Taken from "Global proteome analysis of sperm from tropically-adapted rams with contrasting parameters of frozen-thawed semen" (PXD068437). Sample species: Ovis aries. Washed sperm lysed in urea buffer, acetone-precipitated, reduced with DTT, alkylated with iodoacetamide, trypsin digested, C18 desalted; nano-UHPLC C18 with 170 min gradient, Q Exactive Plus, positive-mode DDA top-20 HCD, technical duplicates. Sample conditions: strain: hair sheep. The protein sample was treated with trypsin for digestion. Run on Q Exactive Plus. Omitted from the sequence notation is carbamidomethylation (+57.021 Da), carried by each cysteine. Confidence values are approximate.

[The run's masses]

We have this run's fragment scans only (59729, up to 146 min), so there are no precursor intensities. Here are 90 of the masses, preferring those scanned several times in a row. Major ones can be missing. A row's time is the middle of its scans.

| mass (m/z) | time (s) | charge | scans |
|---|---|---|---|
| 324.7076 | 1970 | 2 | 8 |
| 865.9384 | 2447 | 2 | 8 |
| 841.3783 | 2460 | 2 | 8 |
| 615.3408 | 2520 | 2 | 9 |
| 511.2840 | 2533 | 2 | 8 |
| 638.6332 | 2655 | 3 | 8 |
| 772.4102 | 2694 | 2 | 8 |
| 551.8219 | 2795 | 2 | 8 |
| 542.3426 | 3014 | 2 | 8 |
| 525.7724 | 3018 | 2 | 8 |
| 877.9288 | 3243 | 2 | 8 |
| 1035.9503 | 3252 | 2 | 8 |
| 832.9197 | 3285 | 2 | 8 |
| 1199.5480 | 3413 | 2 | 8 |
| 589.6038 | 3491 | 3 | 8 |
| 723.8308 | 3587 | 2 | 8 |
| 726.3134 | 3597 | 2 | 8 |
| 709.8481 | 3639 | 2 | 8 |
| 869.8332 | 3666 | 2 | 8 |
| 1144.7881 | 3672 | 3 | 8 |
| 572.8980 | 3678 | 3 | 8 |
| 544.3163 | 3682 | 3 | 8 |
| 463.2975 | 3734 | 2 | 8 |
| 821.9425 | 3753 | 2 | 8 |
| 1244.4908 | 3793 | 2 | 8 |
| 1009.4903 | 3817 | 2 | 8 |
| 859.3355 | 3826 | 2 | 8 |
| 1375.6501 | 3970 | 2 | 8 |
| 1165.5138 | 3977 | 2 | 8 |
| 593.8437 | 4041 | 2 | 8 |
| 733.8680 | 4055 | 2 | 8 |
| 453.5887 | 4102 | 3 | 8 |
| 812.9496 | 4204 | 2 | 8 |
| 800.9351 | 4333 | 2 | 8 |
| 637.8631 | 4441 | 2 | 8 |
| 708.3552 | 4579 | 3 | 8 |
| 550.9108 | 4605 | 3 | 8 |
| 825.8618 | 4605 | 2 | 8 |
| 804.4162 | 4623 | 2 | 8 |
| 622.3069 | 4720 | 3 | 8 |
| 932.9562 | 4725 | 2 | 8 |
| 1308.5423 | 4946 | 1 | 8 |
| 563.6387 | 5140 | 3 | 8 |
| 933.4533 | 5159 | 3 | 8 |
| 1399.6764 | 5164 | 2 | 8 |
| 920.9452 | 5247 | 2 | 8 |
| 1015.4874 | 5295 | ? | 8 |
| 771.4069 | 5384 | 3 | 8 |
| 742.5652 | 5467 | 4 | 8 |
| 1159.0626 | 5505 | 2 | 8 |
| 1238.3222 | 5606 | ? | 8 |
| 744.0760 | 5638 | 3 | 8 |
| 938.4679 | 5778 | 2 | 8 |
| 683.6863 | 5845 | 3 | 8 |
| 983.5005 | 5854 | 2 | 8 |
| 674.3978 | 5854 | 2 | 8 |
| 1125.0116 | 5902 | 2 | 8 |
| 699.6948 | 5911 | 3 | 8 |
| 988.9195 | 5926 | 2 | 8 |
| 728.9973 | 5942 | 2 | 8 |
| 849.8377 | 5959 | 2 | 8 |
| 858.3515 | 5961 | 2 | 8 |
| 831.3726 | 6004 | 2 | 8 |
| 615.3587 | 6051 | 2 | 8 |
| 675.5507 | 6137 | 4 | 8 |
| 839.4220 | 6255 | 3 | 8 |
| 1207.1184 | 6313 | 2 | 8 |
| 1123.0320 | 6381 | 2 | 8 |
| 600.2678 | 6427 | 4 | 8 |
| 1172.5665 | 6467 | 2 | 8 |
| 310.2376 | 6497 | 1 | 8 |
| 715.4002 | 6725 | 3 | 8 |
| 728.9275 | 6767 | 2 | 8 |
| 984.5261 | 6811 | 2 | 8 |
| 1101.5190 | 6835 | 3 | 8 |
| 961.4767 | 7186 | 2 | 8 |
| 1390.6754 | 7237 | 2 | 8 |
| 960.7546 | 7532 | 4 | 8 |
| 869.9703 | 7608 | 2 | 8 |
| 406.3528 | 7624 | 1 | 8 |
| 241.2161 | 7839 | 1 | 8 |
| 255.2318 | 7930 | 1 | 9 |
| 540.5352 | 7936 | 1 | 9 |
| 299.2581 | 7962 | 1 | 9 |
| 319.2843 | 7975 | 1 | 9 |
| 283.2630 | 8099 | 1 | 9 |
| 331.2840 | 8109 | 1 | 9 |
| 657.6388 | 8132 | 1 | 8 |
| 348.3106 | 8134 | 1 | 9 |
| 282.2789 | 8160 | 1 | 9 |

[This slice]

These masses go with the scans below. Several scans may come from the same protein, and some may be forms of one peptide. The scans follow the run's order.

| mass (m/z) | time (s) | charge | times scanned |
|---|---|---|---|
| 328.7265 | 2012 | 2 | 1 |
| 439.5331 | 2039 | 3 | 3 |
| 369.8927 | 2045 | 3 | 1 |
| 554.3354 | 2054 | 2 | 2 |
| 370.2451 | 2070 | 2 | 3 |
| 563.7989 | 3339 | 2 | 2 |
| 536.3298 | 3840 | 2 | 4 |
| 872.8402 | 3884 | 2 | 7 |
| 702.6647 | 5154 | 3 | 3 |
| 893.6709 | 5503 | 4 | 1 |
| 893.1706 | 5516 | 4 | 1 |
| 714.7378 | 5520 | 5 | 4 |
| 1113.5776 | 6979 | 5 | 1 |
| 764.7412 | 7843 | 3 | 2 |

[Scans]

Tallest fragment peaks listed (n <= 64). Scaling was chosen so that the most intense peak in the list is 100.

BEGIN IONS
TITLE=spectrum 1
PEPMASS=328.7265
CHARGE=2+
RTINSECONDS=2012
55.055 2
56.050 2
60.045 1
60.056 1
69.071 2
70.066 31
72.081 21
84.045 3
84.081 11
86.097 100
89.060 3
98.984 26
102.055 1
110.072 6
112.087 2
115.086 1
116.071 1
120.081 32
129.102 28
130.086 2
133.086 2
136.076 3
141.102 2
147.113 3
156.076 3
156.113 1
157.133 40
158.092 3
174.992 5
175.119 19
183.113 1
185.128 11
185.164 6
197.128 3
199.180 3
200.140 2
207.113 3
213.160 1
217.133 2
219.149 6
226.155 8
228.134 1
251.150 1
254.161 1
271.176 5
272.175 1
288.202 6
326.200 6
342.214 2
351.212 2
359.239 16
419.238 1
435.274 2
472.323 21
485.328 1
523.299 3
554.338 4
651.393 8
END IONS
Call: no peptide assigned

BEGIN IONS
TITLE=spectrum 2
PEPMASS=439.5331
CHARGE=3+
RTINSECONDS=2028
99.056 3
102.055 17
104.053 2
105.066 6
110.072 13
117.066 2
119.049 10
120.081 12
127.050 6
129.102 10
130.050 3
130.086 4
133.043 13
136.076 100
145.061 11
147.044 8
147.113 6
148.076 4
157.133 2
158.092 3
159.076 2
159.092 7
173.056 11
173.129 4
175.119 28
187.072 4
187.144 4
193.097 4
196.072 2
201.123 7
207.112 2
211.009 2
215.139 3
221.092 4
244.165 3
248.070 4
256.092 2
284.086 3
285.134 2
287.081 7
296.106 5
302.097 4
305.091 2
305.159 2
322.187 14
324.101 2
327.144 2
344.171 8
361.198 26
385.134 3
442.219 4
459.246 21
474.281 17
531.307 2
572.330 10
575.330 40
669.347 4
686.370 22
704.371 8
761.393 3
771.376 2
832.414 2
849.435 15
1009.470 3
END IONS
Call: YGSCYNIHFR (0.99)
From: Uncharacterized protein (SPINT4, A0AC11BS98)
Assignments: immonium H 110.072; int GS-CO 117.066; immonium F 120.081; int GS-H2O 127.050; immonium C(cam) 133.043; immonium Y 136.076; int GS 145.061; y1-NH3 158.092; y1 175.119; a2 193.097; b2 221.092; int SC 248.070; int HF 285.134; int GSC-H2O 287.081; int CY-CO 296.106; int GSC 305.091; y2-NH3 305.159; y2 322.187; int CY 324.101; y3-NH3 442.219; y3 459.246; y4 572.330; y5-NH3 669.347; y5 686.370; y6-NH3 832.414; y6 849.435; y7 1009.470

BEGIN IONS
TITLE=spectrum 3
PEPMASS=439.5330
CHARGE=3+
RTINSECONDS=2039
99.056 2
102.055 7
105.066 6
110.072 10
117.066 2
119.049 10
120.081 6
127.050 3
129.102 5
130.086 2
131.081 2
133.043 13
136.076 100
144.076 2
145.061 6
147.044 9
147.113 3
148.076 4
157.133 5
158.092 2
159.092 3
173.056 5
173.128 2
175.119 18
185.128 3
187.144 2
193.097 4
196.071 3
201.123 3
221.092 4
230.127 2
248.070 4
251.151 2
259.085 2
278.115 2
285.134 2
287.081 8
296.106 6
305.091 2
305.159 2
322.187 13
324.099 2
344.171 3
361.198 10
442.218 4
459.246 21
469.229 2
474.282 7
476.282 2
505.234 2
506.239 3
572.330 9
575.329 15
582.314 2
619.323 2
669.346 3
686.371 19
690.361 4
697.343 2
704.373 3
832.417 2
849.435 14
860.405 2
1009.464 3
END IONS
Same precursor as scan 2 and at about the same time. The peaks in common include scan 2's b2, y1, y2, y3, y4, y5, y6 and y7.
Call: YGSCYNIHFR (0.99)
From: Uncharacterized protein (SPINT4, A0AC11BS98)
Assignments: immonium H 110.072; int GS-CO 117.066; immonium F 120.081; int GS-H2O 127.050; immonium C(cam) 133.043; immonium Y 136.076; int GS 145.061; y1-NH3 158.092; y1 175.119; a2 193.097; b2 221.092; y3²⁺ 230.127; int SC 248.070; int IH 251.151; int YN 278.115; int HF 285.134; int GSC-H2O 287.081; int CY-CO 296.106; int GSC 305.091; y2-NH3 305.159; y2 322.187; int CY 324.099; y3-NH3 442.218; y3 459.246; y7²⁺ 505.234; y4 572.330; y5-NH3 669.346; y5 686.371; y6-NH3 832.417; y6 849.435; y7 1009.464

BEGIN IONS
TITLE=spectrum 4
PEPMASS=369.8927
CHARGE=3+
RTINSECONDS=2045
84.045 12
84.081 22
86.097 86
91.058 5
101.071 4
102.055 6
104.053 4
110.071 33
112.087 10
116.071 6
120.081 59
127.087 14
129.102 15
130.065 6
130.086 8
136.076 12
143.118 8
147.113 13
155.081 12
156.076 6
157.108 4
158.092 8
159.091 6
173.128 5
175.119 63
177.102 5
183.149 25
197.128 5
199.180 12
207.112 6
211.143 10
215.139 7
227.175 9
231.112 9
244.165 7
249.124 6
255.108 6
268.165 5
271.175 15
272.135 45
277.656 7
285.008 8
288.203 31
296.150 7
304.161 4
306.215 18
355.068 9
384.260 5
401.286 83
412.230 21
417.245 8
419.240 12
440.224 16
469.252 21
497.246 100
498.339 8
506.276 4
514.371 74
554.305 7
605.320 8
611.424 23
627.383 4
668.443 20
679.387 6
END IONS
Call: RDPAGPLLLR (0.99)
From: Mannosidase alpha class 2C member 1 (MAN2C1, A0AC11CFF1)
Assignments: immonium L/I 86.097; immonium R-NH3 112.087; int GP-CO 127.087; int GP 155.081; y1-H2O 157.108; y1-NH3 158.092; y1 175.119; int PL-CO 183.149; int LL-CO 199.180; int PL 211.143; int LL 227.175; b5²⁺ 249.124; b2-NH3 255.108; int GPL 268.165; y2-NH3 271.175; b2 272.135; y2 288.203; y5²⁺ 306.215; y3-NH3 384.260; y3 401.286; a4 412.230; b4 440.224; a5 469.252; b5 497.246; y4 514.371; y5 611.424; y6 668.443

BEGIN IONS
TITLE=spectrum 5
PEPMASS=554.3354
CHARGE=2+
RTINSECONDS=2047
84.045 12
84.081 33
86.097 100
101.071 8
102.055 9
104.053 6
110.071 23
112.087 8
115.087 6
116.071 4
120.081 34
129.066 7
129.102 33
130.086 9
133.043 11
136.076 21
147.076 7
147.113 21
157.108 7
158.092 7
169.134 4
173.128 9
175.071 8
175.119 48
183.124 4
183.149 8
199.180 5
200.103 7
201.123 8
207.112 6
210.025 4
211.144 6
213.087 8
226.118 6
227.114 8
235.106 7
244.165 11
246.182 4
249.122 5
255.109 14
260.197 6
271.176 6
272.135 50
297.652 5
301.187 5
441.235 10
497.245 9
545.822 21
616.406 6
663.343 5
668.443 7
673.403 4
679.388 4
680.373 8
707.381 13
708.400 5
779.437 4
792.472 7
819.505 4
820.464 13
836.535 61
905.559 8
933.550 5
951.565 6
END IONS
Same neutral mass as scan 4, in a different charge state and at about the same time. The peaks in common include scan 4's b2, b5, y1 and y6.
Call: RDPAGPLLLR (0.99)
From: Mannosidase alpha class 2C member 1 (MAN2C1, A0AC11CFF1)
Assignments: immonium L/I 86.097; int AG-CO 101.071; immonium R-NH3 112.087; int AG 129.066; y1-H2O 157.108; y1-NH3 158.092; y1 175.119; int PL-CO 183.149; int PL 211.144; int DP 213.087; int PAG 226.118; b2-NH3 255.109; y2-NH3 271.176; b2 272.135; b6²⁺ 297.652; b5 497.245; p-NH3²⁺ 545.822; y6 668.443; a7 679.388; b7 707.381; a8 792.472; y8-NH3 819.505; b8 820.464; y8 836.535; a9 905.559; b9 933.550; y9 951.565

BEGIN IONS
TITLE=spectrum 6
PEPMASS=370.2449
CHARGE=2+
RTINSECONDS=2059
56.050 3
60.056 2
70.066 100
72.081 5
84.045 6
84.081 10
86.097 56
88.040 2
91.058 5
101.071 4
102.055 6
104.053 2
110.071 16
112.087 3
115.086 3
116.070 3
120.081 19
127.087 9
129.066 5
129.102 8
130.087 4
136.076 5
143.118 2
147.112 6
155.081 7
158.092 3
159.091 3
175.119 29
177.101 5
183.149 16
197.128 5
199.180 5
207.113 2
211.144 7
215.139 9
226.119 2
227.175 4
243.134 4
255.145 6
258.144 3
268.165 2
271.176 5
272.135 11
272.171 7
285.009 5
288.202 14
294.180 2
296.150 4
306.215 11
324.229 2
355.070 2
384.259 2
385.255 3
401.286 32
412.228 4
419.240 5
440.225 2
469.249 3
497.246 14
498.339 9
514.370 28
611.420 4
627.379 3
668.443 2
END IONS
Against scan 5, this peptide measures about 368.18 Da lighter. Recurring here: that scan's y1 and y6. Moved by the same mass: scan 5's b5 to 129.066 (b2 here).
Call: AGPLLLR (0.99)
From: Mannosidase alpha class 2C member 1 (MAN2C1, A0AC11CFF1)
Assignments: immonium P 70.066; immonium L/I 86.097; a2 101.071; immonium R-NH3 112.087; int GP-CO 127.087; b2 129.066; int GP 155.081; y1-NH3 158.092; y1 175.119; int PL-CO 183.149; int LL-CO 199.180; int PL 211.144; b3 226.119; int LL 227.175; int GPL 268.165; y2-NH3 271.176; y2 288.202; y5²⁺ 306.215; int PLL 324.229; y3-NH3 384.259; y3 401.286; y4 514.370; y5 611.420; y6 668.443

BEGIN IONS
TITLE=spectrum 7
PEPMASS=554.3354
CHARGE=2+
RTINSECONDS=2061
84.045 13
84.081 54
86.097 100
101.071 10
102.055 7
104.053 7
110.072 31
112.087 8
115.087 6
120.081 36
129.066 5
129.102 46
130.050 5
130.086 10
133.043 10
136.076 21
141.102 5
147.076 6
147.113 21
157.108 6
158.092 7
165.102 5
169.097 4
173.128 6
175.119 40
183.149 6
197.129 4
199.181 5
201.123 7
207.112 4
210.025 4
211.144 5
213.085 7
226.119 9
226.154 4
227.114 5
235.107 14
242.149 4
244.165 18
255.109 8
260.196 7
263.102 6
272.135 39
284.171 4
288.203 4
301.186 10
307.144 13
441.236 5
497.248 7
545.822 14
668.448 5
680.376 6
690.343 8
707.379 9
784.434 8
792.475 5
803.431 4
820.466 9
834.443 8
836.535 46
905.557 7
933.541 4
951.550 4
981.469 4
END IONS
Same precursor as scan 5 and at about the same time. The peaks in common include scan 5's b5, b7, b8, b9, y1, y6, y8 and y9.
Call: RDPAGPLLLR (0.99)
From: Mannosidase alpha class 2C member 1 (MAN2C1, A0AC11CFF1)
Assignments: immonium L/I 86.097; immonium R-NH3 112.087; y1-H2O 157.108; y1-NH3 158.092; y1 175.119; int PAG 226.119; b2-NH3 255.109; b2 272.135; y2 288.203; b5 497.248; p-NH3²⁺ 545.822; y6 668.448; b7 707.379; a8 792.475; b8-NH3 803.431; b8 820.466; y8 836.535; a9 905.557; b9 933.541; y9 951.550

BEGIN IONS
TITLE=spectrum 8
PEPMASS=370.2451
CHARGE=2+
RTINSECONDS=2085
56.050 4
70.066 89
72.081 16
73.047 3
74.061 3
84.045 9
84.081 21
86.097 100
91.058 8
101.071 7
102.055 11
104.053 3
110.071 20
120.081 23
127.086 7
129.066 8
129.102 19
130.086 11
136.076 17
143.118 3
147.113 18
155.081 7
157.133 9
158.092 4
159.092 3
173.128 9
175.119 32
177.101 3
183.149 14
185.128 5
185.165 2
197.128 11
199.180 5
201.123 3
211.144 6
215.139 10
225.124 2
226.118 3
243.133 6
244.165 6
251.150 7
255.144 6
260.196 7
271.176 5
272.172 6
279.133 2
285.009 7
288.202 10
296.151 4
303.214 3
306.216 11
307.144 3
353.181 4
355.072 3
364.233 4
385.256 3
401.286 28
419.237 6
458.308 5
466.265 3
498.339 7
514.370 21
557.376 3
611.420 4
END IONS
Same precursor as scan 6 and at about the same time. Shared peaks include scan 6's b2, b3, y1, y2, y3, y4, y5 and y5²⁺.
Call: AGPLLLR (0.95)
From: Mannosidase alpha class 2C member 1 (MAN2C1, A0AC11CFF1)
Assignments: immonium P 70.066; immonium L/I 86.097; a2 101.071; int GP-CO 127.086; b2 129.066; int GP 155.081; y1-NH3 158.092; y1 175.119; int PL-CO 183.149; int PL 211.144; b3 226.118; y2-NH3 271.176; y2 288.202; y5²⁺ 306.216; y3 401.286; y4 514.370; y5 611.420

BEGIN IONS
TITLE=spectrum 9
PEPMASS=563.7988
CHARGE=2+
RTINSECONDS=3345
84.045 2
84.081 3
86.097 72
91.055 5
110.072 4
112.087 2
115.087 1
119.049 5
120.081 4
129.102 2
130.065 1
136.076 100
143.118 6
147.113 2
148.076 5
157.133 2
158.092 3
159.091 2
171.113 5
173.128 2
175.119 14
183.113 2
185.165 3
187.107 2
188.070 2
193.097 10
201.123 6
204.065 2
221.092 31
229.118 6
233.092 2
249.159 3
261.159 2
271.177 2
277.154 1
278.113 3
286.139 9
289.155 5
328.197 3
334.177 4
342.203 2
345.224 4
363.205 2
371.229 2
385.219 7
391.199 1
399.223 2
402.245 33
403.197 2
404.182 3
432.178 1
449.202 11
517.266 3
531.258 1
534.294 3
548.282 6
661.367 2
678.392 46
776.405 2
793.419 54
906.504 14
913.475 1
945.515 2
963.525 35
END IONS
Call: FVSDVQYLR (0.95)
From: RING-type E3 ubiquitin transferase (JEQ12_002628, A0A6P7EIC9)
Assignments: immonium Q-NH3 84.045; immonium L/I 86.097; immonium R-NH3 112.087; immonium F 120.081; immonium Y 136.076; y1-NH3 158.092; y1 175.119; int VS 187.107; int YL-CO 249.159; y2-NH3 271.177; int YL 277.154; b3 334.177; int VQY 391.199; b4 449.202; y5-NH3 661.367; y5 678.392; y6 793.419

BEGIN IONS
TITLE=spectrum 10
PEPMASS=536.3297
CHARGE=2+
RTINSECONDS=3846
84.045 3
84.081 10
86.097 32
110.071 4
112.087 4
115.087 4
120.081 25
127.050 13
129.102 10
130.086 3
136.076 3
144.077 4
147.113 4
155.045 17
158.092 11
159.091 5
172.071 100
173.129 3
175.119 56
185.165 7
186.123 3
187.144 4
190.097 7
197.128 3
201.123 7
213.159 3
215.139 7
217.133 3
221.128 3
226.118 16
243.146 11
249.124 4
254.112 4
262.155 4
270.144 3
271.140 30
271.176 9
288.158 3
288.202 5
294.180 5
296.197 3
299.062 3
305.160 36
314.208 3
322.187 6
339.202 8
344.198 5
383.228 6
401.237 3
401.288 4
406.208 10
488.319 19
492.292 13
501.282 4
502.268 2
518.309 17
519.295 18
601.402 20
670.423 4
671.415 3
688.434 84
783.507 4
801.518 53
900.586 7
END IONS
Call: GNVLSLSLLR (0.99)
From: Mannosidase alpha class 2C member 1 (MAN2C1, A0AC11CFF1)
Assignments: immonium L/I 86.097; immonium R-NH3 112.087; a2 144.077; b2-NH3 155.045; y1-NH3 158.092; b2 172.071; int LS-CO 173.129; y1 175.119; int VL-CO 185.165; int LS 201.123; int VL 213.159; a3 243.146; b3-NH3 254.112; int SLS-H2O 270.144; b3 271.140; y2-NH3 271.176; int SLS 288.158; y2 288.202; int LSL-H2O 296.197; int LSL 314.208; int LSLS 401.237; y3 401.288; y4 488.319; y5 601.402; y6-H2O 670.423; y6 688.434; y7-H2O 783.507; y7 801.518; y8 900.586

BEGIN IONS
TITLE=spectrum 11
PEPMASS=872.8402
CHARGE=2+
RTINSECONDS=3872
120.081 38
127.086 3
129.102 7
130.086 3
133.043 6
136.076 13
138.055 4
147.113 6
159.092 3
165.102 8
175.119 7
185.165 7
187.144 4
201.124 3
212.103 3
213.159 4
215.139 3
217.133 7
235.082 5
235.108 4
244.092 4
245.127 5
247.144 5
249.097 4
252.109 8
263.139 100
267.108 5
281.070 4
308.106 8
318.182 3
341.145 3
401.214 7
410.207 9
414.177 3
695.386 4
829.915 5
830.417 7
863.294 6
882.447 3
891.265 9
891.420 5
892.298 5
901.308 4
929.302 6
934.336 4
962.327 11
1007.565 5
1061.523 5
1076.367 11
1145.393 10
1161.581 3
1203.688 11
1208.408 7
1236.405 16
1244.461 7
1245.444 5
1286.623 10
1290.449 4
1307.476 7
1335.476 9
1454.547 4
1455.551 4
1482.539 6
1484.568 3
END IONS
Call: unassigned

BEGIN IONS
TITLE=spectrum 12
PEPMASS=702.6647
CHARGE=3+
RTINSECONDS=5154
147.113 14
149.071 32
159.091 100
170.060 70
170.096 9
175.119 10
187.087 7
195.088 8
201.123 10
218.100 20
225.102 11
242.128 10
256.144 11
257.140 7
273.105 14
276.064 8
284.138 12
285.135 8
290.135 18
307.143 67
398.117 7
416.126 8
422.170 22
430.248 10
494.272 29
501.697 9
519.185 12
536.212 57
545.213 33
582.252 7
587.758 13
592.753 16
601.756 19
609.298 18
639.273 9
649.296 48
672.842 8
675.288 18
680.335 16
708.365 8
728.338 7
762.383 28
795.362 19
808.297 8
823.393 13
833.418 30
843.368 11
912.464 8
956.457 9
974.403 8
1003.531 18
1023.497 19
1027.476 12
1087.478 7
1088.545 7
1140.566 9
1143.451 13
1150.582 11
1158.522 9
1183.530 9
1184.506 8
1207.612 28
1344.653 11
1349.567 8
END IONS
Call: WMDLSEHGFGLALLNDCK (0.99)
From: Mannosidase alpha class 2C member 1 (MAN2C1, A0AC11CFF1)
Assignments: y1 147.113; immonium W 159.091; int HG 195.088; int LS 201.123; int DC 276.064; a2 290.135; y2 307.143; y3 422.170; y4-NH3 519.185; y4 536.212; y5 649.296; y12²⁺ 672.842; y6 762.383; y7 833.418; y9 1003.531; y10 1150.582; y11 1207.612

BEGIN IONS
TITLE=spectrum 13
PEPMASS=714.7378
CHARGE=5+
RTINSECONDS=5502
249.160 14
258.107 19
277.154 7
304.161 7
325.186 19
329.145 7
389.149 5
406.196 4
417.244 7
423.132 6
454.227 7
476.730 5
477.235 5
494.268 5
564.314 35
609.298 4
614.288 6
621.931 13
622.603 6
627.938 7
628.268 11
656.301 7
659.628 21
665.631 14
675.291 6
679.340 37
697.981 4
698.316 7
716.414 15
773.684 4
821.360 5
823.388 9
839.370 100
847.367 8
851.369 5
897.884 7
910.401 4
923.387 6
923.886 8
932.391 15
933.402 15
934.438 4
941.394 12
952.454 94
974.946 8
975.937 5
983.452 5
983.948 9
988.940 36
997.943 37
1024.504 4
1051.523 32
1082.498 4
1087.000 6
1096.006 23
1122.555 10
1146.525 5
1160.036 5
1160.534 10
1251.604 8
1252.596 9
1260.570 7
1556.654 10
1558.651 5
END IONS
Call: LYEAHGSHSDCWLHTSLPVQEAVLCDFLER (0.99)
From: Mannosidase alpha class 2C member 1 (MAN2C1, A0AC11CFF1)
Assignments: a2 249.160; int QE 258.107; b2 277.154; y2 304.161; int PVQ 325.186; int QEA 329.145; int LCD 389.149; b3 406.196; y3 417.244; int CDF 423.132; int PVQE 454.227; y7²⁺ 476.730; b4 477.235; y4 564.314; b5 614.288; b16³⁺ 627.938; b16³⁺ iso1 628.268; b17³⁺ 665.631; y5 679.340; b18³⁺ 697.981; b18³⁺ iso1 698.316; b20³⁺ 773.684; y6-H2O 821.360; y6 839.370; b14²⁺ 847.367; b15²⁺ 897.884; b16-H2O²⁺ 932.391; y7-H2O 934.438; b16²⁺ 941.394; y7 952.454; b17-H2O²⁺ 988.940; b17²⁺ 997.943; y8 1051.523; b19-H2O²⁺ 1087.000; b19²⁺ 1096.006; y9 1122.555; b20²⁺ 1160.036; b20²⁺ iso1 1160.534; y10 1251.604; b13 1556.654

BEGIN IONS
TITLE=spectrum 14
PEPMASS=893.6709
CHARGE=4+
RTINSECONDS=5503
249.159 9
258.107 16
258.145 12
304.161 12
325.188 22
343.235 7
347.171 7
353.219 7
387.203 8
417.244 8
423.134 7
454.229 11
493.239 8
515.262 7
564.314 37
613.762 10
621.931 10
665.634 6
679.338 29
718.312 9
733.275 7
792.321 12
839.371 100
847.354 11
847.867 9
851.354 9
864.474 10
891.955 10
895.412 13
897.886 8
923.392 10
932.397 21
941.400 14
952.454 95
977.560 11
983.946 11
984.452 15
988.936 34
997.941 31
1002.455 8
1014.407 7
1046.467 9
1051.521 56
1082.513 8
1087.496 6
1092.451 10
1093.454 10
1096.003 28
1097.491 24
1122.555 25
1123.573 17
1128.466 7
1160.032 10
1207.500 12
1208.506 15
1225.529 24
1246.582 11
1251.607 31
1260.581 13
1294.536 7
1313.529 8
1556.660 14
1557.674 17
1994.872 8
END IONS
Call: LYEAHGSHSDCWLHTSLPVQEAVLCDFLER isolated at M+2 (0.99)
From: Mannosidase alpha class 2C member 1 (MAN2C1, A0AC11CFF1)
Assignments: a2 249.159; int QE 258.107; y2 304.161; int PVQ 325.188; y3 417.244; int CDF 423.134; int PVQE 454.229; y4 564.314; b17³⁺ 665.634; y5 679.338; y6 839.371; b14²⁺ 847.354; b8 895.412; b15²⁺ 897.886; b16-H2O²⁺ 932.397; b16²⁺ 941.400; y7 952.454; b17-H2O²⁺ 988.936; b17²⁺ 997.941; b18²⁺ 1046.467; y8 1051.521; b19²⁺ 1096.003; y9 1122.555; b20²⁺ 1160.032; y10 1251.607; b13 1556.660; b13 iso1 1557.674; b17 1994.872

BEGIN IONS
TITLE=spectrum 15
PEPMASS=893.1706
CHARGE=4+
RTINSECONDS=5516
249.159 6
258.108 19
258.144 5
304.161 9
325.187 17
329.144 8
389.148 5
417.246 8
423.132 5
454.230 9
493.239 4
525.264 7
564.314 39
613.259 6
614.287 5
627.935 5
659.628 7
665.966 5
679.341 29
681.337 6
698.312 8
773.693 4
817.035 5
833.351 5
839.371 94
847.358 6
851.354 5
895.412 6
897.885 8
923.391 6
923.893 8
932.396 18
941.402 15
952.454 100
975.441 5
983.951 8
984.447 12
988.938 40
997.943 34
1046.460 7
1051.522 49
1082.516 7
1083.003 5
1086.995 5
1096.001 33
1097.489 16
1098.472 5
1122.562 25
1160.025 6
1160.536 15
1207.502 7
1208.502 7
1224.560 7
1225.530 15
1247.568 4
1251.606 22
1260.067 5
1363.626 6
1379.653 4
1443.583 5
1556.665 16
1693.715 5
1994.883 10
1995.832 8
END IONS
Same neutral mass as scan 13, at another charge and at about the same time. Shared peaks include scan 13's y3, y4, y5, y6, y7, y8, y9 and y10.
Call: LYEAHGSHSDCWLHTSLPVQEAVLCDFLER (0.99)
From: Mannosidase alpha class 2C member 1 (MAN2C1, A0AC11CFF1)
Assignments: a2 249.159; int QE 258.108; y2 304.161; int PVQ 325.187; int QEA 329.144; int LCD 389.148; y3 417.246; int CDF 423.132; int PVQE 454.230; int PVQEA 525.264; y4 564.314; b5 614.287; b16³⁺ 627.935; y5 679.341; y11-H2O²⁺ 681.337; b20³⁺ 773.693; y6 839.371; b14²⁺ 847.358; b8 895.412; b15²⁺ 897.885; b16-H2O²⁺ 932.396; b16²⁺ 941.402; y7 952.454; b17-H2O²⁺ 988.938; b17²⁺ 997.943; b18²⁺ 1046.460; y8 1051.522; b19-H2O²⁺ 1086.995; b19²⁺ 1096.001; y9 1122.562; b20²⁺ 1160.025; b20²⁺ iso1 1160.536; b21²⁺ 1224.560; y10 1251.606; b22²⁺ 1260.067; y11 1379.653; b12 1443.583; b13 1556.665; b14 1693.715; b17 1994.883

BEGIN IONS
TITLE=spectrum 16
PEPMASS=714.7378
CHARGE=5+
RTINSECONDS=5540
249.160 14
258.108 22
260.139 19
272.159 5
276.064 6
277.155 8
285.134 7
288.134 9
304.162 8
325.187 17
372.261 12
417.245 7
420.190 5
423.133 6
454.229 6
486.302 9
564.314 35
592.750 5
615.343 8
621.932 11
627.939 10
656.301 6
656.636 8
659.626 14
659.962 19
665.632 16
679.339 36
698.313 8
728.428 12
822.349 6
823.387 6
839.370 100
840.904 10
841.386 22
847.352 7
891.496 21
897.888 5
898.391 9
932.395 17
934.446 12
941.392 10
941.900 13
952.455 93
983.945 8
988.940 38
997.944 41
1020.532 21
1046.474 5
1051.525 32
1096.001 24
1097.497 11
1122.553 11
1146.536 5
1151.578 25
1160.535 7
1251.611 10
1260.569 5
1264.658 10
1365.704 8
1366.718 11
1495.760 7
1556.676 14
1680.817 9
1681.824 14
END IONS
The same precursor as scan 13. Shared peaks include scan 13's y3, y4, y5, y6, y7, y8, y9 and y10.
Call: LYEAHGSHSDCWLHTSLPVQEAVLCDFLER (0.99)
From: Mannosidase alpha class 2C member 1 (MAN2C1, A0AC11CFF1)
Assignments: a2 249.160; int QE 258.108; int DC 276.064; b2 277.155; y2 304.162; int PVQ 325.187; y3 417.245; y6²⁺ 420.190; int CDF 423.133; int PVQE 454.229; y4 564.314; b16³⁺ 627.939; b17³⁺ 665.632; y5 679.339; y6-NH3 822.349; y6 839.370; b14²⁺ 847.352; b15²⁺ 897.888; b15²⁺ iso1 898.391; b16-H2O²⁺ 932.395; y7-H2O 934.446; b16²⁺ 941.392; b16²⁺ iso1 941.900; y7 952.455; b17-H2O²⁺ 988.940; b17²⁺ 997.944; b18²⁺ 1046.474; y8 1051.525; b19²⁺ 1096.001; y9 1122.553; y10 1251.611; b13 1556.676
Likely interfering peptide: GITWGEETLMEYLENPKK [z=3] - b3 272.159; y3 372.261; y4 486.302; y5 615.343; y6 728.428; y7 891.496; y8 1020.532; y9 1151.578; y10 1264.658; y11 1365.704; y14 1680.817

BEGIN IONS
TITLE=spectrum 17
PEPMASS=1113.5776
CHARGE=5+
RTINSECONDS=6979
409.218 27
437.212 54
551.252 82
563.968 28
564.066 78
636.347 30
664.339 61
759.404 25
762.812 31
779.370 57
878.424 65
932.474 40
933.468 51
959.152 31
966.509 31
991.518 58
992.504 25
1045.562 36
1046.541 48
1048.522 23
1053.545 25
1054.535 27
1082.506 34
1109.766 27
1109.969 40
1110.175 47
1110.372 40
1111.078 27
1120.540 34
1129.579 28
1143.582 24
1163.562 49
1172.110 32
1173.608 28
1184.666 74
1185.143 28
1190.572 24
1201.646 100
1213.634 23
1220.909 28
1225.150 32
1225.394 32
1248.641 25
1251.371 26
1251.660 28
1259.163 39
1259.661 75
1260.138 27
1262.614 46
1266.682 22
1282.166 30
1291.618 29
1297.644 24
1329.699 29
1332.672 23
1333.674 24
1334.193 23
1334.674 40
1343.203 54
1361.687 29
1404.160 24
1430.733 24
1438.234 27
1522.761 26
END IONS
Call: no reliable match

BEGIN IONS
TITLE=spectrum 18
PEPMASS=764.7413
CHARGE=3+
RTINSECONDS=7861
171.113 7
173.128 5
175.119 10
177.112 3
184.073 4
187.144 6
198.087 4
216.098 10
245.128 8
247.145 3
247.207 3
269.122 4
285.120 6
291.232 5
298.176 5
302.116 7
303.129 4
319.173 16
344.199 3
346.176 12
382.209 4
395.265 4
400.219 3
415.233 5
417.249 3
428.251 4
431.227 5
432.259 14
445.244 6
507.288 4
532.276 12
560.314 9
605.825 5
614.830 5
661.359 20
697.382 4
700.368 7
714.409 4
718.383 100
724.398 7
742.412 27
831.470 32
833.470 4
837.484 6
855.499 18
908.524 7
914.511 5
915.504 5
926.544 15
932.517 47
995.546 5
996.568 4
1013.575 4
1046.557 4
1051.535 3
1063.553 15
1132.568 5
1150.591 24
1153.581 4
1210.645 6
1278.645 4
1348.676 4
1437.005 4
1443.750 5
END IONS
Call: TPFVSPLLASQSMTIGTQIGSR isolated at M+1 (0.90)
From: Acrosin-binding protein (JEQ12_015028, A0A836D5L5)
Assignments: a2 171.113; y1 175.119; int SQ-H2O 198.087; int SQ 216.098; y2-NH3 245.128; int FV 247.145; int SQS-H2O 285.120; int SPL 298.176; int SQS 303.129; y3 319.173; int PFV 344.199; b3 346.176; int PLLA 395.265; int LASQ 400.219; y4-NH3 415.233; a4 417.249; int PFVS 431.227; y4 432.259; b4 445.244; b5 532.276; y5 560.314; y6 661.359; y7-H2O 700.368; y7 718.383; b7-H2O 724.398; b7 742.412; y8 831.470; b8-H2O 837.484; b8 855.499; b9-H2O 908.524; y9-H2O 914.511; b9 926.544; y9 932.517; b10-H2O 995.546; b10 1013.575; y10 1063.553; y11-H2O 1132.568; y11 1150.591; b12-H2O 1210.645; y12 1278.645

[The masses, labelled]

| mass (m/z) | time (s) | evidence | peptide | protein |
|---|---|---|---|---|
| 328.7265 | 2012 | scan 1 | unassigned | - |
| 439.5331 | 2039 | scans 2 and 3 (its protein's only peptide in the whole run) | YGSCYNIHFR | SPINT4 (rests on one peptide) |
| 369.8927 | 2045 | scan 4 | RDPAGPLLLR | MAN2C1 |
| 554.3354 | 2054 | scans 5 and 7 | RDPAGPLLLR | MAN2C1 |
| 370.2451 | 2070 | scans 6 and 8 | AGPLLLR | MAN2C1 |
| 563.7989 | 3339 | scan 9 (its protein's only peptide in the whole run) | FVSDVQYLR | RING-type E3 ubiquitin transferase (A0A6P7EIC9) (rests on one peptide) |
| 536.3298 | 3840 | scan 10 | GNVLSLSLLR | MAN2C1 |
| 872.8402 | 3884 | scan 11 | unassigned | - |
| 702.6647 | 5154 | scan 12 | WMDLSEHGFGLALLNDCK | MAN2C1 |
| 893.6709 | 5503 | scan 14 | LYEAHGSHSDCWLHTSLPVQEAVLCDFLER isolated at M+2 | MAN2C1 |
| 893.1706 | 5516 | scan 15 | LYEAHGSHSDCWLHTSLPVQEAVLCDFLER | MAN2C1 |
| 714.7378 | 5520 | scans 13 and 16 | LYEAHGSHSDCWLHTSLPVQEAVLCDFLER | MAN2C1 |
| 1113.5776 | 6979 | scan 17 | unassigned | - |
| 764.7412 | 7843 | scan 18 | TPFVSPLLASQSMTIGTQIGSR isolated at M+1 | Acrosin-binding protein (A0A836D5L5) |

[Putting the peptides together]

- Scans 4, 5, 6, 7, 8, 10, 12, 13, 14, 15 and 16: 5 peptides of Mannosidase alpha class 2C member 1 (MAN2C1, A0AC11CFF1). These scans cover residues 856-873, 880-889 and 977-1016 of its 1041 residues.